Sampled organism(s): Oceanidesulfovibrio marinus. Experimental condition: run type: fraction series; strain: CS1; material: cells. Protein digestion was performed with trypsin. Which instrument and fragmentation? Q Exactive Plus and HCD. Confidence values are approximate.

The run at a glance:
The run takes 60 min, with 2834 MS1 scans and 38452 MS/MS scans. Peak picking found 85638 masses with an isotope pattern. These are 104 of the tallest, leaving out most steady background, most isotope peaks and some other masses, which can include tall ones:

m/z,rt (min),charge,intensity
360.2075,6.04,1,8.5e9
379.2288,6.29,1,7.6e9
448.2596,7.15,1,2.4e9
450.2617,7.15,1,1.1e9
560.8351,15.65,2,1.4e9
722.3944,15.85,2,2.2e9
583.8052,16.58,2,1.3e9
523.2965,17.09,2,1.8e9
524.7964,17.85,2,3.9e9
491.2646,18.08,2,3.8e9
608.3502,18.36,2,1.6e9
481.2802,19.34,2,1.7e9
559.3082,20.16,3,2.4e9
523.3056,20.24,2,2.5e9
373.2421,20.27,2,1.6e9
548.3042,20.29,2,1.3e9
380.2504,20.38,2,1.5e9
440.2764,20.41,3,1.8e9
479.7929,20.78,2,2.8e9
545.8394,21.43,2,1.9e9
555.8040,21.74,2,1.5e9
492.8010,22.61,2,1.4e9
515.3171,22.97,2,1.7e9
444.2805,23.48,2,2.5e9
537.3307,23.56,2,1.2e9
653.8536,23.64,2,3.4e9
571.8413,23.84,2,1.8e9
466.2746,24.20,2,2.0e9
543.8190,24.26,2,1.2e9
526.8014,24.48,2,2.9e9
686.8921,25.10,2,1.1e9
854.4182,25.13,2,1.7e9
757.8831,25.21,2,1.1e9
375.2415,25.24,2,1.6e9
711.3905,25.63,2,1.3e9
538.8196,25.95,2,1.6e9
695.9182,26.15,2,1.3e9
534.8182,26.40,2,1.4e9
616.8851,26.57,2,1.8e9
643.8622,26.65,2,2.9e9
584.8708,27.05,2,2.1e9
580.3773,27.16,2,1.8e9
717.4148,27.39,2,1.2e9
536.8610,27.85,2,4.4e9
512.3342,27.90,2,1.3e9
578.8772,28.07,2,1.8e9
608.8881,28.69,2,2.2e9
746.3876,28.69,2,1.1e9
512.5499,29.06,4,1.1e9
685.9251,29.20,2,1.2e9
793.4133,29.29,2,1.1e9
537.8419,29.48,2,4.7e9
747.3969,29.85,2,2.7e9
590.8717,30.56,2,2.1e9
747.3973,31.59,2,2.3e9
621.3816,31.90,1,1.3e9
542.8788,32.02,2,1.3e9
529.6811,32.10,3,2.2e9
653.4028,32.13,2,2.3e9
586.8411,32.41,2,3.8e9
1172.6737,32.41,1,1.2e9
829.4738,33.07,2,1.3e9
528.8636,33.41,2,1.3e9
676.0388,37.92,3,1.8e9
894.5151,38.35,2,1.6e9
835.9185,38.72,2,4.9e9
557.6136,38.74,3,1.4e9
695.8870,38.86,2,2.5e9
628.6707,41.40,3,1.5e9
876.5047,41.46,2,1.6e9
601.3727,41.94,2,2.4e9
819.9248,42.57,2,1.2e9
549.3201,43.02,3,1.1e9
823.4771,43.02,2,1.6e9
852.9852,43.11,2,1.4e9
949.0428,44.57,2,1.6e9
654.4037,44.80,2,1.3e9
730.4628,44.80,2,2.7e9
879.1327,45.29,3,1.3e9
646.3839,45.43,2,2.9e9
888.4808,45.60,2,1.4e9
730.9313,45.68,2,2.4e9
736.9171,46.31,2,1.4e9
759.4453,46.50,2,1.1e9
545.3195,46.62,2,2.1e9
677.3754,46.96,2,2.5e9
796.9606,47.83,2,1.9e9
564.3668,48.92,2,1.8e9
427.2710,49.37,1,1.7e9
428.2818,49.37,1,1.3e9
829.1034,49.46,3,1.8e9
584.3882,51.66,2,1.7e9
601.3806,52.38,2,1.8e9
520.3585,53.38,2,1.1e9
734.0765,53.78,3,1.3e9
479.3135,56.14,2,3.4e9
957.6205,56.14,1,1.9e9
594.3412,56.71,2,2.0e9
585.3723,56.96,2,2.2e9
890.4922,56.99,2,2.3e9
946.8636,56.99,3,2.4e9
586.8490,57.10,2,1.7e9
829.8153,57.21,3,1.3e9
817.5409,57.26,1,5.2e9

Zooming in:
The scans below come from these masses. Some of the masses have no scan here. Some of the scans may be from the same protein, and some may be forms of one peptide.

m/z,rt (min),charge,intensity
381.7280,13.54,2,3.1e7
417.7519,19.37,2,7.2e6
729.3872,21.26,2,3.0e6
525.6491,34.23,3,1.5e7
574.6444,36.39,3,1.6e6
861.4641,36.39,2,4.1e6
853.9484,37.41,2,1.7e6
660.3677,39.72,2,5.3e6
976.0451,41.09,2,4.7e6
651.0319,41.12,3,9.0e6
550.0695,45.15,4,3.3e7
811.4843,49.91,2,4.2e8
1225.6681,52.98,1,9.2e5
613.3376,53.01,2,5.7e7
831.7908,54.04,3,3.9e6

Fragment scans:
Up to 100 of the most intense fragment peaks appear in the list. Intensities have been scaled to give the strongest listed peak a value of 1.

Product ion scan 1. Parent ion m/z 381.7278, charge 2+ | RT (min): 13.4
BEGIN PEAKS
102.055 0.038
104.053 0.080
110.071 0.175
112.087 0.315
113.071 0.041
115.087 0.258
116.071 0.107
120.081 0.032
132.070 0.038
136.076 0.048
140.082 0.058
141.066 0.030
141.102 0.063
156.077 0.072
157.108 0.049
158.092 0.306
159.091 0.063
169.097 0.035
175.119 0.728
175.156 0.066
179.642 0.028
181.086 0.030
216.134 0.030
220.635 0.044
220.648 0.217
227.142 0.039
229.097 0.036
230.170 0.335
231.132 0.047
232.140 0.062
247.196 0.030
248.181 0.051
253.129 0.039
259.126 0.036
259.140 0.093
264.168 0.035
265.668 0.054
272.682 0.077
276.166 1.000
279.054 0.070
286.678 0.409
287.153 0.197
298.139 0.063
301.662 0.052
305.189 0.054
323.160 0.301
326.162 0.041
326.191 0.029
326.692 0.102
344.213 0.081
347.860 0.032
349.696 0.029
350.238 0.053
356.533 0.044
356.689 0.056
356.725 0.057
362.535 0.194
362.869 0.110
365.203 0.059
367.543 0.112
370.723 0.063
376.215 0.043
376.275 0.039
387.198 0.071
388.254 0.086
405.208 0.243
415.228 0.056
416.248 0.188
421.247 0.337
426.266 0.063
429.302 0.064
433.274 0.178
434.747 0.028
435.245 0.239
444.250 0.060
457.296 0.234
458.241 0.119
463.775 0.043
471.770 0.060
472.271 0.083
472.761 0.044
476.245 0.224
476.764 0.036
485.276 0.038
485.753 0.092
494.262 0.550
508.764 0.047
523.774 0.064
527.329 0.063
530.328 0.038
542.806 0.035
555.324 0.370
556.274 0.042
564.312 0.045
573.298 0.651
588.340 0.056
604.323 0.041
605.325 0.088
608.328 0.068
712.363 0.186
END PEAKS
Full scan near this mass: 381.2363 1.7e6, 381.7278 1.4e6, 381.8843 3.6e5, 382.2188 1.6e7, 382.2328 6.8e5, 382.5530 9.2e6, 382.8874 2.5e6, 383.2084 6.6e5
What it could be: no reliable match

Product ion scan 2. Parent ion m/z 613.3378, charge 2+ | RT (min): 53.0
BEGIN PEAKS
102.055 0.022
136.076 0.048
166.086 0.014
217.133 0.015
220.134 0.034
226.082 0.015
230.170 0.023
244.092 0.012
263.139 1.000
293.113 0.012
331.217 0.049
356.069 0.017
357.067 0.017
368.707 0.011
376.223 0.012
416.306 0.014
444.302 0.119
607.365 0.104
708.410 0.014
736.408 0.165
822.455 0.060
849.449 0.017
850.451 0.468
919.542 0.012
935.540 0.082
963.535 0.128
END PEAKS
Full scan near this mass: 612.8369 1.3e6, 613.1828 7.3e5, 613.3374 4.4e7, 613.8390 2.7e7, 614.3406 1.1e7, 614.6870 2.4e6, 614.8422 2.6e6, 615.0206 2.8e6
What it could be:
1) [TMT6plex]-TIYENLPF (prob. 0.99)
Protein: C4-dicarboxylate ABC transporter substrate-binding protein (DQK91_12090, A0A6P1ZIV7)
Assigned peaks:
ion	m/z
imm E	102.06
imm Y	136.08
y1	166.09
int EN-H2O	226.08
whole tag	230.17
int EN	244.09
y2	263.14
int YE	293.11
b1	331.22
y3	376.22
a2	416.31
b2	444.30
b3	607.37
a4	708.41
b4	736.41
a5	822.46
b5	850.45
a6	935.54
b6	963.54

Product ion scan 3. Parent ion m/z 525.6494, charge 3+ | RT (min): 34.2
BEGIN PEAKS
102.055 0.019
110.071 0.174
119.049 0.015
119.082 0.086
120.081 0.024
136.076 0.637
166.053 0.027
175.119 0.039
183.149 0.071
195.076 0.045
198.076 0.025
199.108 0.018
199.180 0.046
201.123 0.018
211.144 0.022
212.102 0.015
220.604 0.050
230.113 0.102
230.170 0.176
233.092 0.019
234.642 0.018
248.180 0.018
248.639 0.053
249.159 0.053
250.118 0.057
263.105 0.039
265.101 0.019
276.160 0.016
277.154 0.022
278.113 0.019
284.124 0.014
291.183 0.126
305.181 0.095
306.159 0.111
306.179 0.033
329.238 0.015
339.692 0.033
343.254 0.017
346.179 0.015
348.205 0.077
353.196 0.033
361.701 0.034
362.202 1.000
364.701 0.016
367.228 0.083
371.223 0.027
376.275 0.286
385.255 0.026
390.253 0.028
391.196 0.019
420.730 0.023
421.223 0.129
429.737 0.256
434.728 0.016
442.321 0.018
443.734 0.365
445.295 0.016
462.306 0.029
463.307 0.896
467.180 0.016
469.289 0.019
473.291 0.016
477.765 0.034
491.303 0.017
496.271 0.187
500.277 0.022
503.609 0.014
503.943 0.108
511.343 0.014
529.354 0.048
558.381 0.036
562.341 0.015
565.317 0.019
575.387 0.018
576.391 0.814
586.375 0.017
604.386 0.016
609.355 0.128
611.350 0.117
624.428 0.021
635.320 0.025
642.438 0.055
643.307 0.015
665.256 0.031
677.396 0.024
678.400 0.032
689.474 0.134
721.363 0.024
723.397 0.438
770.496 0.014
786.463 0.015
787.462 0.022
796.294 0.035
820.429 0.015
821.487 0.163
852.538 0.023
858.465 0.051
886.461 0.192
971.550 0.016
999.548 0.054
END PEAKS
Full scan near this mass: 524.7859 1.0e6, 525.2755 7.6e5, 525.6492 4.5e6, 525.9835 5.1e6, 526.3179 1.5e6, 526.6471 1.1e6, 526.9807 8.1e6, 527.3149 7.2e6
What it could be:
1) [TMT6plex]-HEINYLLSK[TMT6plex] (prob. 0.99)
Protein: Acetoin utilization protein (DQK91_17245, A0A6P1ZGC8)
Assigned peaks:
ion	m/z
imm E	102.06
imm H	110.07
imm Y	136.08
int LS	201.12
whole tag	230.17
b2++	248.64
int YL-CO	249.16
int NY-CO	250.12
int YL	277.15
int NY	278.11
b3++	305.18
b4-H2O++	353.20
b4++	362.20
b1	367.23
y1	376.28
int INY	391.20
b5-H2O++	434.73
b5++	443.73
y2-H2O	445.30
y2	463.31
b2	496.27
b6++	500.28
y3-H2O	558.38
y3	576.39
b3	609.36
y4	689.47
b4	723.40
y5	852.54
a5	858.47
b5	886.46
a6	971.55
b6	999.55

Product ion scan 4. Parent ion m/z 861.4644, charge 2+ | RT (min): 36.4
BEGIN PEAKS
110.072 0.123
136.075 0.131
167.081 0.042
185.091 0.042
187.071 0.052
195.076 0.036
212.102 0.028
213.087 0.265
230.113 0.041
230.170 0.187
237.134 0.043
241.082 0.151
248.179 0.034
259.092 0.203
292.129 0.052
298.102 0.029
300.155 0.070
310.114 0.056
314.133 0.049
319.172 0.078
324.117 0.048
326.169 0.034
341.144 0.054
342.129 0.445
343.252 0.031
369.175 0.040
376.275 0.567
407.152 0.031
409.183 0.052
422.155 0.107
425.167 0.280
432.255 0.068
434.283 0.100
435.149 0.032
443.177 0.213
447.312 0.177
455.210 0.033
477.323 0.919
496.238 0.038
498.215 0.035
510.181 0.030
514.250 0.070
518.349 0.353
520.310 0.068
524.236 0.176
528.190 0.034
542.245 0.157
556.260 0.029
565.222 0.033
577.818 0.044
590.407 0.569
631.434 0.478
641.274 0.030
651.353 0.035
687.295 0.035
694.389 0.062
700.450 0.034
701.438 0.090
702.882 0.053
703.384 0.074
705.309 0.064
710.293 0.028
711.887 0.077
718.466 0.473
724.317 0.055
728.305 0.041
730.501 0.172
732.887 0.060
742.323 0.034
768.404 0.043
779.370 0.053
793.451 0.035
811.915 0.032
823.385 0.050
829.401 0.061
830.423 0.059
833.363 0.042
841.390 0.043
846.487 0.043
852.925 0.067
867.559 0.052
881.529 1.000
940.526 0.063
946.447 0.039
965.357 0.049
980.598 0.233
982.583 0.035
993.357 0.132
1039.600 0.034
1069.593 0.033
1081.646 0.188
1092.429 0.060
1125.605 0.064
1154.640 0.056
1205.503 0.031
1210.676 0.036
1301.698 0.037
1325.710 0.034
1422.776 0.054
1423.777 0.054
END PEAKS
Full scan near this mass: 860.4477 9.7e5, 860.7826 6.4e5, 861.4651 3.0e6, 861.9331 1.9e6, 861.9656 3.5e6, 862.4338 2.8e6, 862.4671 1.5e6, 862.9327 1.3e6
What it could be:
1) ADLPDETVYQITK[TMT6plex] (prob. 0.99)
Protein: C4-dicarboxylate ABC transporter substrate-binding protein (DQK91_12090, A0A6P1ZIV7)
Assigned peaks:
ion	m/z
imm Y	136.08
int PD-CO	185.09
b2	187.07
int PD	213.09
whole tag	230.17
int YQ	292.13
b3	300.16
int PDE-H2O	324.12
int DLP	326.17
int PDE	342.13
y1	376.28
int PDET	443.18
int LPDE	455.21
y2	477.32
int PDETV	542.25
y3	590.41
b6	641.27
y4-H2O	700.45
y4-NH3	701.44
y10-H2O++	702.88
y10-H2O++ 13C	703.38
int PDETVY	705.31
y10++	711.89
y4	718.47
b7-H2O	724.32
b7	742.32
b8-H2O	823.39
b8	841.39
y5	881.53
y6	980.60
y7	1081.65
y9	1325.71
y10	1422.78
y10 13C	1423.78

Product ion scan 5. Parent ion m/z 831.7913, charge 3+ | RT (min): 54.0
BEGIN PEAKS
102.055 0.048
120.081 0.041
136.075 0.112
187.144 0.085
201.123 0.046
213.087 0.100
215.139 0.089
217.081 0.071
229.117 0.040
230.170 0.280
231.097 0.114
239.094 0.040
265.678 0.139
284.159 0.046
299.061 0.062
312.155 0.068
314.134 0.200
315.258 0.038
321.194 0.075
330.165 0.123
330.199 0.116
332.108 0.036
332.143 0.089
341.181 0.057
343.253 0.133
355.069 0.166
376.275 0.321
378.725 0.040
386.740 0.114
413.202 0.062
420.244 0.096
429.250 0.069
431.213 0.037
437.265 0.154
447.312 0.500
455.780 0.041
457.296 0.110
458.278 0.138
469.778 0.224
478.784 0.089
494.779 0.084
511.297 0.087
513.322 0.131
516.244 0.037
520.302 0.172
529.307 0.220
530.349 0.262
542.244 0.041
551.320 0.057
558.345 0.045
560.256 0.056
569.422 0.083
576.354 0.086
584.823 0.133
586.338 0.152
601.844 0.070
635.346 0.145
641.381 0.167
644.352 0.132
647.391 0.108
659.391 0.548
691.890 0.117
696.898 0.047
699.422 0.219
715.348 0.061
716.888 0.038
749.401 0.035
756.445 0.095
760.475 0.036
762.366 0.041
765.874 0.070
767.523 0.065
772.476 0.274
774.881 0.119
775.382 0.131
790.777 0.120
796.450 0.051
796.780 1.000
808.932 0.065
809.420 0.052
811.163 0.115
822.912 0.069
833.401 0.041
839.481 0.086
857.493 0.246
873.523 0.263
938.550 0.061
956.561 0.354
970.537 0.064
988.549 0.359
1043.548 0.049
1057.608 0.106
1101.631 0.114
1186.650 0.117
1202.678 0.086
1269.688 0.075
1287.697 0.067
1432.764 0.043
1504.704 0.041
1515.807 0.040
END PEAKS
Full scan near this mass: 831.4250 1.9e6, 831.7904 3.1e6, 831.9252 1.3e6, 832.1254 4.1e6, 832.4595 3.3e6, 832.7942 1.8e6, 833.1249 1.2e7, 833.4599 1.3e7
What it could be: no confident match

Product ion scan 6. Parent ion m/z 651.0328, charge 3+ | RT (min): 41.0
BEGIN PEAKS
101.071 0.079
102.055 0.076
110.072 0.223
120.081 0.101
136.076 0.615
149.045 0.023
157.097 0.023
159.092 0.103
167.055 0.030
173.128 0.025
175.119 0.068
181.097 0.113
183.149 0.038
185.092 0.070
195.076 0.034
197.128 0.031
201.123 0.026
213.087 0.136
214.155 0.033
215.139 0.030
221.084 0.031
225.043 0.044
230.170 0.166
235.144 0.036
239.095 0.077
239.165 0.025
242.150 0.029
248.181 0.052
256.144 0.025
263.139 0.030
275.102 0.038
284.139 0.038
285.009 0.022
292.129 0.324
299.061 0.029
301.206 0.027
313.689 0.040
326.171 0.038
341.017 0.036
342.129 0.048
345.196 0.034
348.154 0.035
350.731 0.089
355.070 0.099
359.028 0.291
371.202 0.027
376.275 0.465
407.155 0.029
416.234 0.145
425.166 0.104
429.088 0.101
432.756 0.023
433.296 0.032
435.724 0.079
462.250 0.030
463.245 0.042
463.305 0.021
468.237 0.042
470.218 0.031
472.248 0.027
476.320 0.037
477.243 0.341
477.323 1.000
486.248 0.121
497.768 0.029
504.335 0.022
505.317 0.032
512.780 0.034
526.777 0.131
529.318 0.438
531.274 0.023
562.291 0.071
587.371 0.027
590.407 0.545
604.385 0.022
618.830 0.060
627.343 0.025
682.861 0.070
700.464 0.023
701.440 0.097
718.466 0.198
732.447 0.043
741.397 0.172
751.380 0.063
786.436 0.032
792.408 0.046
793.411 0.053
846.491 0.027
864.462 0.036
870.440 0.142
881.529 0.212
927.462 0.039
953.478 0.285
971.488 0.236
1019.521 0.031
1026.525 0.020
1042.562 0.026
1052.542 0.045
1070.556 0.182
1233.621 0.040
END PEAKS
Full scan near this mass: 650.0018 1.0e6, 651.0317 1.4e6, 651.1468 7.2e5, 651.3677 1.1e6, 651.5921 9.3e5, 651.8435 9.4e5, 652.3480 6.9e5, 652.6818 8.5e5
Compared with scan 4, this peptide measures about 229.16 Da heavier. The peaks in common include that scan's y1, y2, y3, y4 and y5. Moved by the same mass: scan 4's b2 to 416.23, b3 to 529.32, b6 to 870.44, b7 to 971.49, b8 to 1070.56.
What it could be:
1) [TMT6plex]-ADLPDETVYQITK[TMT6plex] (prob. 0.99)
Protein: C4-dicarboxylate ABC transporter substrate-binding protein (DQK91_12090, A0A6P1ZIV7)
Assigned peaks:
ion	m/z
imm Q	101.07
imm E	102.06
imm Y	136.08
int TV-CO	173.13
int PD-CO	185.09
int IT-H2O	197.13
int TV	201.12
int PD	213.09
int QI-CO	214.16
int IT	215.14
whole tag	230.17
int VY-CO	235.14
y2++	239.17
int QI	242.15
int VY	263.14
int YQ	292.13
b1	301.21
int DLP	326.17
int PDE	342.13
y4-H2O++	350.73
y1	376.28
b2	416.23
y5-NH3++	432.76
y2	477.32
b3	529.32
y3	590.41
y4-NH3	701.44
y4	718.47
b5	741.40
b6	870.44
y5	881.53
b7-H2O	953.48
b7	971.49
a8	1042.56
b8-H2O	1052.54
b8	1070.56
b9	1233.62

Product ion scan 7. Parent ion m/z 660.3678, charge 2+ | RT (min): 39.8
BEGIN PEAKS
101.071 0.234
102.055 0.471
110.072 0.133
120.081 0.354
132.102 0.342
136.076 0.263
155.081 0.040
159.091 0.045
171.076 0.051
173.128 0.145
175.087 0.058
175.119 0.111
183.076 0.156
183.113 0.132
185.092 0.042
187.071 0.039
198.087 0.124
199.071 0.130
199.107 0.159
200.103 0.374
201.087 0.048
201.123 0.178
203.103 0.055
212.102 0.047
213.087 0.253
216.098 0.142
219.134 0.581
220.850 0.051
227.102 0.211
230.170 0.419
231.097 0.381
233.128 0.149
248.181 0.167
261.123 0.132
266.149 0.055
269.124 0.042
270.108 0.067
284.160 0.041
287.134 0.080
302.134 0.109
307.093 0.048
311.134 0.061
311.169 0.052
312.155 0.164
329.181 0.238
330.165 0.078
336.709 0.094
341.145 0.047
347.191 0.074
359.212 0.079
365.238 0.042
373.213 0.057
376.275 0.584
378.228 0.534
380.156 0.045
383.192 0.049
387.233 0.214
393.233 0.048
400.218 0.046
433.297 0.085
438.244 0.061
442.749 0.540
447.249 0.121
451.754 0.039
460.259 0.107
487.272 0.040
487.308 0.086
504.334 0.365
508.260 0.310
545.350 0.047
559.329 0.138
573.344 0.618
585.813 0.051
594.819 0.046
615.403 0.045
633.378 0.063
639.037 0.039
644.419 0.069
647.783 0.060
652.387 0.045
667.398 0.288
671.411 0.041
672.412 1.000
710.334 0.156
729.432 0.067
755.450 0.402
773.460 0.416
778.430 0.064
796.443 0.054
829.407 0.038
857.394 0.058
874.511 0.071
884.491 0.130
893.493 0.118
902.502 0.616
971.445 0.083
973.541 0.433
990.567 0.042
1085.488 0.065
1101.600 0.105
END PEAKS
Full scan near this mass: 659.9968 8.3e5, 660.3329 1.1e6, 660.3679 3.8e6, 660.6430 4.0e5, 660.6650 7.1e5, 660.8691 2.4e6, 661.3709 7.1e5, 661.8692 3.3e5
What it could be:
1) [TMT6plex]-ETLVTEAQSL (prob. 0.99)
Protein: Acetoin utilization protein (DQK91_17245, A0A6P1ZGC8)
Assigned peaks:
ion	m/z
imm Q	101.07
imm E	102.06
y1	132.10
y2-H2O	201.12
y2	219.13
whole tag	230.17
int AQS-H2O	269.12
int AQS	287.13
int TEA	302.13
y3-H2O	329.18
y3-NH3	330.17
y3	347.19
b1	359.21
y4-H2O	400.22
b2	460.26
a3	545.35
b3	573.34
a4	644.42
b4	672.41
b5-H2O	755.45
b5	773.46
a6	874.51
b6-H2O	884.49
b6	902.50
b7	973.54
b8	1101.60

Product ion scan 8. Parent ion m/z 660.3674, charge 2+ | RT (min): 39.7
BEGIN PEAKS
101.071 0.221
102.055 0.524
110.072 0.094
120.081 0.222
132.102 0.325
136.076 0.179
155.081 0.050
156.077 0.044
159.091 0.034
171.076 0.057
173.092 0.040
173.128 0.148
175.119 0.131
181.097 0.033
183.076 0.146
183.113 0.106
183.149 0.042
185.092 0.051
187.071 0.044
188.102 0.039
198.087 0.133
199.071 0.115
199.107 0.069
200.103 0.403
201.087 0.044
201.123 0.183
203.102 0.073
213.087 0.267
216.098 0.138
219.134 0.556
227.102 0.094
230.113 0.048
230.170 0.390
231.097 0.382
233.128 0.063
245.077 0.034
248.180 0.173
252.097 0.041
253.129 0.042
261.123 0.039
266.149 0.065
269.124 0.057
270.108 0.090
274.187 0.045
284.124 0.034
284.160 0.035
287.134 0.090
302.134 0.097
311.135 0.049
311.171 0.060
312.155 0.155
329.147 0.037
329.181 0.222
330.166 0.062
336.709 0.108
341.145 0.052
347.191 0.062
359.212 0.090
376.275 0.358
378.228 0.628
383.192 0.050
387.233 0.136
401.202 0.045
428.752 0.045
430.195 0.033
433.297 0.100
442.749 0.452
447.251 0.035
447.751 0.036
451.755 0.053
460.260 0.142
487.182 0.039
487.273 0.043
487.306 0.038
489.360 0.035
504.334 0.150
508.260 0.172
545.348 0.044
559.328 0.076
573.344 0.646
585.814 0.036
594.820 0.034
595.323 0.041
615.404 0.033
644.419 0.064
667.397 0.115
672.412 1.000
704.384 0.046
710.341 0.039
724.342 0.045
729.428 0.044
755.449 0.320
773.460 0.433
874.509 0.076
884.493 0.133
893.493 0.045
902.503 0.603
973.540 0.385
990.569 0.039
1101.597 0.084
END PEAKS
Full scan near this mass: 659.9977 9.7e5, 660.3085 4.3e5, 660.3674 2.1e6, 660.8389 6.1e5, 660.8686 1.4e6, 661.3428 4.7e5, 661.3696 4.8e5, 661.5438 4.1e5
The same precursor as scan 7 and at about the same time. Recurring here: that scan's b4, b5, b6, b7, b8, y1, y2 and y3.
What it could be:
1) [TMT6plex]-ETLVTEAQSL (prob. 0.99)
Protein: Acetoin utilization protein (DQK91_17245, A0A6P1ZGC8)
Assigned peaks:
ion	m/z
imm Q	101.07
imm E	102.06
y1	132.10
y2-H2O	201.12
y2	219.13
whole tag	230.17
int AQS-H2O	269.12
int TEA-H2O	284.12
int AQS	287.13
int TEA	302.13
int EAQ-H2O	311.14
int EAQ	329.15
y3-H2O	329.18
y3-NH3	330.17
y3	347.19
b1	359.21
y4-NH3	401.20
int TEAQ	430.20
b2	460.26
a3	545.35
b3	573.34
a4	644.42
b4	672.41
b5-H2O	755.45
b5	773.46
a6	874.51
b6-H2O	884.49
b6	902.50
b7	973.54
b8	1101.60

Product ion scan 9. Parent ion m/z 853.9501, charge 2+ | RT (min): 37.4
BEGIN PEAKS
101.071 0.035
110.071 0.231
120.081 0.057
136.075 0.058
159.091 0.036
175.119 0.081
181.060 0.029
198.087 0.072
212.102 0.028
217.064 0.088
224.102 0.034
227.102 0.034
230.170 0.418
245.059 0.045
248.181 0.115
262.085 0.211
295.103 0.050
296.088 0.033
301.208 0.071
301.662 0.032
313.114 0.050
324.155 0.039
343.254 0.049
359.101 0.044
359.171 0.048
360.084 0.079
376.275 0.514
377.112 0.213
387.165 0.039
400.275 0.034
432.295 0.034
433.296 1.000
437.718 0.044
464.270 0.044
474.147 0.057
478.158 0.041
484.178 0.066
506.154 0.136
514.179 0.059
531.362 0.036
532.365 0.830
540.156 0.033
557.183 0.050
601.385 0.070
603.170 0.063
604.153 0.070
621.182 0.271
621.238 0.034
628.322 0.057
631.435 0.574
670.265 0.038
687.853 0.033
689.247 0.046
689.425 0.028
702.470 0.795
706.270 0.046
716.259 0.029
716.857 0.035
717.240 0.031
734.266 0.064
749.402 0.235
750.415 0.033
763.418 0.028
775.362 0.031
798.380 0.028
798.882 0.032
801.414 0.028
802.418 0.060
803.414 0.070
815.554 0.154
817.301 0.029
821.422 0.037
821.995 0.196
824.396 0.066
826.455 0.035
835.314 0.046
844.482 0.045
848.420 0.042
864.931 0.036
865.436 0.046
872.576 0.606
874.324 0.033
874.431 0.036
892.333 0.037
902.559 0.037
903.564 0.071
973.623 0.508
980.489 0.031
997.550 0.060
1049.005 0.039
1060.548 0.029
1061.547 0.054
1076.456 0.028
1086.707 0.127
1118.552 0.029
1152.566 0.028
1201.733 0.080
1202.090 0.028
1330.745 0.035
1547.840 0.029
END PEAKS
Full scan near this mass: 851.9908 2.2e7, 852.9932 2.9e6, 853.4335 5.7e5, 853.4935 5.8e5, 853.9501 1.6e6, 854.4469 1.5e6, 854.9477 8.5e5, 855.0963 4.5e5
What it could be:
1) M[Oxidation]NDEDLTGLAVVGK[TMT6plex] (prob. 0.99)
Protein: Acetoin utilization protein (DQK91_17245, A0A6P1ZGC8)
Assigned peaks:
ion	m/z
b2-CH4SO	198.09
whole tag	230.17
b2-NH3	245.06
b2	262.09
b3-CH4SO	313.11
b3-H2O	359.10
b3-NH3	360.08
y1	376.28
b3	377.11
y2	433.30
int NDED	474.15
a4	478.16
b4	506.15
y3	532.37
b5-CH4SO	557.18
b5-H2O	603.17
b5-NH3	604.15
b5	621.18
y4	631.44
b6-CH4SO	670.27
y5	702.47
a6	706.27
b6-H2O	716.26
b6-NH3	717.24
b6	734.27
y6	815.55
b7-H2O	817.30
b7	835.31
y7	872.58
b8-H2O	874.32
b8	892.33
y8	973.62
b10	1076.46
y9	1086.71
y10	1201.73

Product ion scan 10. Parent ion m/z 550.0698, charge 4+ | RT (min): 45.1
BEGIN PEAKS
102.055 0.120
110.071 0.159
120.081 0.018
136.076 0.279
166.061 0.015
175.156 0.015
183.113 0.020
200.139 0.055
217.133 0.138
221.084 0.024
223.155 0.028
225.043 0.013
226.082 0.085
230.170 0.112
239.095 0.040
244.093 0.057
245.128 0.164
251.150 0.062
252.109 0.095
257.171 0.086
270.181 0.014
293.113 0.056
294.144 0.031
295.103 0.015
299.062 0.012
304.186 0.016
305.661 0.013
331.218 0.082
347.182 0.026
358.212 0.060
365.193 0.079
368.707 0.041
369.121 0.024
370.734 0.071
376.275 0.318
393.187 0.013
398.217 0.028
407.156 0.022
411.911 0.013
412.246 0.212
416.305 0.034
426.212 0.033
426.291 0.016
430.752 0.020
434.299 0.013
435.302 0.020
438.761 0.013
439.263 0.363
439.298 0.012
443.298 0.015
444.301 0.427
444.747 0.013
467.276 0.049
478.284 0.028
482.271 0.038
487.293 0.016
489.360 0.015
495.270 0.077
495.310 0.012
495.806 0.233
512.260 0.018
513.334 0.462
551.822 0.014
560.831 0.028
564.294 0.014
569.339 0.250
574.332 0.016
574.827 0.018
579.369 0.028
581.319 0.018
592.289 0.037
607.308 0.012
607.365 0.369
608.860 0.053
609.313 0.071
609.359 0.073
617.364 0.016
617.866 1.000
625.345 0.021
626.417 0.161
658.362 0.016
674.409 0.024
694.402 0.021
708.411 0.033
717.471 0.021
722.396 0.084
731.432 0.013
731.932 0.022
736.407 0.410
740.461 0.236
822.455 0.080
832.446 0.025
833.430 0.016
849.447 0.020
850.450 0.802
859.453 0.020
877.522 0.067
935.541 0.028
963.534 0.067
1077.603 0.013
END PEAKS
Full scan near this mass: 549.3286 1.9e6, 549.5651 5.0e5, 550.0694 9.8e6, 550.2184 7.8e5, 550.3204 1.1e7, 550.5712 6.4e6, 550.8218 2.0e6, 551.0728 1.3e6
Against scan 2, this peptide measures about 971.59 Da heavier. The peaks in common include that scan's b1, b2, b3, b4, b5 and b6.
What it could be:
1) [TMT6plex]-TIYENLPFLHNIHK[TMT6plex] (prob. 0.99)
Protein: C4-dicarboxylate ABC transporter substrate-binding protein (DQK91_12090, A0A6P1ZIV7)
Assigned peaks:
ion	m/z
imm E	102.06
imm H	110.07
imm F	120.08
imm Y	136.08
int PF-CO	217.13
int LH-CO	223.16
int EN-H2O	226.08
whole tag	230.17
int EN	244.09
int PF	245.13
int LH	251.15
int HN	252.11
y2++	257.17
int YE	293.11
b1	331.22
int LPF	358.21
int LHN	365.19
y4++	370.73
y1	376.28
int FLH	398.22
int YEN	407.16
y8+++	412.25
a2	416.31
b2-H2O	426.29
y5-NH3++	430.75
y5++	439.26
b2	444.30
y6-NH3++	487.29
int PFLH	495.27
y6++	495.81
int FLHN	512.26
y2	513.33
y7-NH3++	560.83
y7++	569.34
a3	579.37
b3	607.37
int PFLHN	609.31
y8++	617.87
y3	626.42
y9++	674.41
a4	708.41
int PFLHNI	722.40
y10++	731.43
y10++ 13C	731.93
b4	736.41
y4	740.46
a5	822.46
b5-H2O	832.45
b5-NH3	833.43
b5	850.45
y5	877.52
a6	935.54
b6	963.53

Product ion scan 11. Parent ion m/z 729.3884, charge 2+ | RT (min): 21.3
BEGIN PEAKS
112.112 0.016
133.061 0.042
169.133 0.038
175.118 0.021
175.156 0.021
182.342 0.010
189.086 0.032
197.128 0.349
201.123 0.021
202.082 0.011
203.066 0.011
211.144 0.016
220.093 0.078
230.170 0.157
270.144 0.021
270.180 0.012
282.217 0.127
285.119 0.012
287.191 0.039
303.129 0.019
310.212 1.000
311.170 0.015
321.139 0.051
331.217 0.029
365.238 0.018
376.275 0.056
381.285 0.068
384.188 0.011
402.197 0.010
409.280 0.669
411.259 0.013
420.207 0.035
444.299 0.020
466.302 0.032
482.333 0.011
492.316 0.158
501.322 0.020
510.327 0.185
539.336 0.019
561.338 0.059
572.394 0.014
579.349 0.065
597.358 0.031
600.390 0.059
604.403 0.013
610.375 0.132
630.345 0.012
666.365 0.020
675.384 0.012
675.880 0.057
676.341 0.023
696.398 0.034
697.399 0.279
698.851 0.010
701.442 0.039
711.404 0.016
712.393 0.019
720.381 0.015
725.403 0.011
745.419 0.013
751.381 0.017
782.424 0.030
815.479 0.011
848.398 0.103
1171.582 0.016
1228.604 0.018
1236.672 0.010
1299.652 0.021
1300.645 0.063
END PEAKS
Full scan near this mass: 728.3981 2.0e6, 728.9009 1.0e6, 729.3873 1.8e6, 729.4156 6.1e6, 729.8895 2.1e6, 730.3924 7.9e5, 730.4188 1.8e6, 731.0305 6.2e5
What it could be:
1) [TMT6plex]-GPYEGN[Deamidated]AYK[TMT6plex] (prob. 0.90)
Protein: C4-dicarboxylate ABC transporter substrate-binding protein (DQK91_12090, A0A6P1ZIV7)
Assigned peaks:
ion	m/z
whole tag	230.17
b1	287.19
y1	376.28
y2	539.34
y3	610.38
precursor-H2O++	720.38
y4	725.40
y5	782.42
b6	848.40
y8	1171.58

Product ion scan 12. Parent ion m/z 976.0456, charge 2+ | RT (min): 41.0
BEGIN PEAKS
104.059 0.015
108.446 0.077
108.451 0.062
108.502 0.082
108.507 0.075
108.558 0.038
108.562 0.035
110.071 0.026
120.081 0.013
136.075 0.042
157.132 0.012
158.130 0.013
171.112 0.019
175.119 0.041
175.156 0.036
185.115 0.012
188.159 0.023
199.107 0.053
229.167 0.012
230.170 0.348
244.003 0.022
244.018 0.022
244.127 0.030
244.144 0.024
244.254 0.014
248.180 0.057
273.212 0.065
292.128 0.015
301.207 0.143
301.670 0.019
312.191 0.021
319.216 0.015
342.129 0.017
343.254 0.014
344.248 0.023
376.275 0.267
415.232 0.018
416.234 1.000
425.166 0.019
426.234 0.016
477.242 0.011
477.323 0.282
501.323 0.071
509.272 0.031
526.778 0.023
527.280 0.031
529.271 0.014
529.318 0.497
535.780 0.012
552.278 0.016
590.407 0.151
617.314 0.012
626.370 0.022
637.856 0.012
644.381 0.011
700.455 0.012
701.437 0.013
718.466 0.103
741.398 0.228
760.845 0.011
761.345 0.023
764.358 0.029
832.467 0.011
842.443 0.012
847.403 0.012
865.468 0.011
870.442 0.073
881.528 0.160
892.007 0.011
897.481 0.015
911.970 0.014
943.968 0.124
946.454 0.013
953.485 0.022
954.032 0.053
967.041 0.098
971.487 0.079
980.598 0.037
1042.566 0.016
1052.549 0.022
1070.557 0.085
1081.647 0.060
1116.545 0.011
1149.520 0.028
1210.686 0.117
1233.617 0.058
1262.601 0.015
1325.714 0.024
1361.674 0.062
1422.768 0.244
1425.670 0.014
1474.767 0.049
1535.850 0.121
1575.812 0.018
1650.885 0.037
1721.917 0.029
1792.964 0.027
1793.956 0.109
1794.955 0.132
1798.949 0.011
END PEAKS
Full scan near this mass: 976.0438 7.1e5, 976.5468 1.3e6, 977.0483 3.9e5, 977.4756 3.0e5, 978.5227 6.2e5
Same neutral mass as scan 6, in a different charge state and at about the same time. The peaks in common include scan 6's b7, b8, b9, y1, y2, y3, y4 and y5.
What it could be:
1) [TMT6plex]-ADLPDETVYQITK[TMT6plex] (prob. 0.99)
Protein: C4-dicarboxylate ABC transporter substrate-binding protein (DQK91_12090, A0A6P1ZIV7)
Assigned peaks:
ion	m/z
imm Y	136.08
whole tag	230.17
a1	273.21
int YQ	292.13
b1	301.21
int PDE	342.13
y1	376.28
b2	416.23
y2	477.32
a3	501.32
b3	529.32
y3	590.41
b4	626.37
y4-H2O	700.46
y4-NH3	701.44
y4	718.47
b5	741.40
a6	842.44
b6	870.44
y5	881.53
b7-H2O	953.49
precursor-H2O++	967.04
b7	971.49
y6	980.60
a8	1042.57
b8-H2O	1052.55
b8	1070.56
y7	1081.65
y8	1210.69
b9	1233.62
y9	1325.71
b10	1361.67
y10	1422.77
b11	1474.77
y11	1535.85
b12	1575.81
y12	1650.89

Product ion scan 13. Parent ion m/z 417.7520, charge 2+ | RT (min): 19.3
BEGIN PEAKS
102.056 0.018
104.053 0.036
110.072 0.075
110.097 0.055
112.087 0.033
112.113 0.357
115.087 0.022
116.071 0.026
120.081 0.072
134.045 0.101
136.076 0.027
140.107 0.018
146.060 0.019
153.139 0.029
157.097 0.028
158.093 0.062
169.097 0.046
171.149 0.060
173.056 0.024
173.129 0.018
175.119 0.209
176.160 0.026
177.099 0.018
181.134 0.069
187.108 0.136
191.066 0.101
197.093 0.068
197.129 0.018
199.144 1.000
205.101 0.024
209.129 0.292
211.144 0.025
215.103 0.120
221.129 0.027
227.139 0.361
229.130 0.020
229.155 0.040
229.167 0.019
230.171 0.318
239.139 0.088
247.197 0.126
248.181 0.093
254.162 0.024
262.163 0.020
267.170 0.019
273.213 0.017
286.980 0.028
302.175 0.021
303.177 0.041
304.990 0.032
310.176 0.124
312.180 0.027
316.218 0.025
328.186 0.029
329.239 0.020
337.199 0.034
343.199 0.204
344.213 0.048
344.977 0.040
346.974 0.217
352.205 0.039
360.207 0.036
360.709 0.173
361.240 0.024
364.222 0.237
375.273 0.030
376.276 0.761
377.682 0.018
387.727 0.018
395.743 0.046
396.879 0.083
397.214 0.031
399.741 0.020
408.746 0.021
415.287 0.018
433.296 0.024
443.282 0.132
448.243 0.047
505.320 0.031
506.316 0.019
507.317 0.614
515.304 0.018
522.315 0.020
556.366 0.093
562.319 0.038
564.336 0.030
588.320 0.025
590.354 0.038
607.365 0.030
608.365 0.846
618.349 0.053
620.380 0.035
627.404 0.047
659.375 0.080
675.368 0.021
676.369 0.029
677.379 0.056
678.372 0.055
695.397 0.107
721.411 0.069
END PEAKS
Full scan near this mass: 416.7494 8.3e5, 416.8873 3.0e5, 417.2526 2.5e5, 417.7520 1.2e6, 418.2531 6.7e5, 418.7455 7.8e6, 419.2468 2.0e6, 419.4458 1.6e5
What it could be: no peptide assigned

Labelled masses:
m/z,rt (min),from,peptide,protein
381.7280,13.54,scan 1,unknown,-
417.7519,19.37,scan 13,unknown,-
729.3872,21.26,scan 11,[TMT6plex]-GPYEGN[Deamidated]AYK[TMT6plex],C4-dicarboxylate ABC transporter substrate-binding protein (A0A6P1ZIV7)
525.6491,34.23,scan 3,[TMT6plex]-HEINYLLSK[TMT6plex],Acetoin utilization protein (A0A6P1ZGC8)
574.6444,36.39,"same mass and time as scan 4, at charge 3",ADLPDETVYQITK[TMT6plex],C4-dicarboxylate ABC transporter substrate-binding protein (A0A6P1ZIV7)
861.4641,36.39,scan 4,ADLPDETVYQITK[TMT6plex],C4-dicarboxylate ABC transporter substrate-binding protein (A0A6P1ZIV7)
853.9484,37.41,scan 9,M[Oxidation]NDEDLTGLAVVGK[TMT6plex],Acetoin utilization protein (A0A6P1ZGC8)
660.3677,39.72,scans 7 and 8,[TMT6plex]-ETLVTEAQSL,Acetoin utilization protein (A0A6P1ZGC8)
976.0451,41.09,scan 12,[TMT6plex]-ADLPDETVYQITK[TMT6plex],C4-dicarboxylate ABC transporter substrate-binding protein (A0A6P1ZIV7)
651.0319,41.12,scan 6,[TMT6plex]-ADLPDETVYQITK[TMT6plex],C4-dicarboxylate ABC transporter substrate-binding protein (A0A6P1ZIV7)
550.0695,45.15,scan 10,[TMT6plex]-TIYENLPFLHNIHK[TMT6plex],C4-dicarboxylate ABC transporter substrate-binding protein (A0A6P1ZIV7)
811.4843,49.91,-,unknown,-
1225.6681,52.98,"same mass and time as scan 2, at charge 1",[TMT6plex]-TIYENLPF,C4-dicarboxylate ABC transporter substrate-binding protein (A0A6P1ZIV7)
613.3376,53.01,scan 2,[TMT6plex]-TIYENLPF,C4-dicarboxylate ABC transporter substrate-binding protein (A0A6P1ZIV7)
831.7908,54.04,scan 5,unknown,-

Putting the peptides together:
- Scans 2, 4, 6, 10, 11 and 12: 4 peptides of C4-dicarboxylate ABC transporter substrate-binding protein (DQK91_12090, A0A6P1ZIV7). These scans cover residues 103-111 and 270-296 of its 329 residues.
- Scans 3, 7, 8 and 9: 3 peptides of Acetoin utilization protein (DQK91_17245, A0A6P1ZGC8). These scans cover residues 19-28, 68-76 and 103-116 of its 221 residues.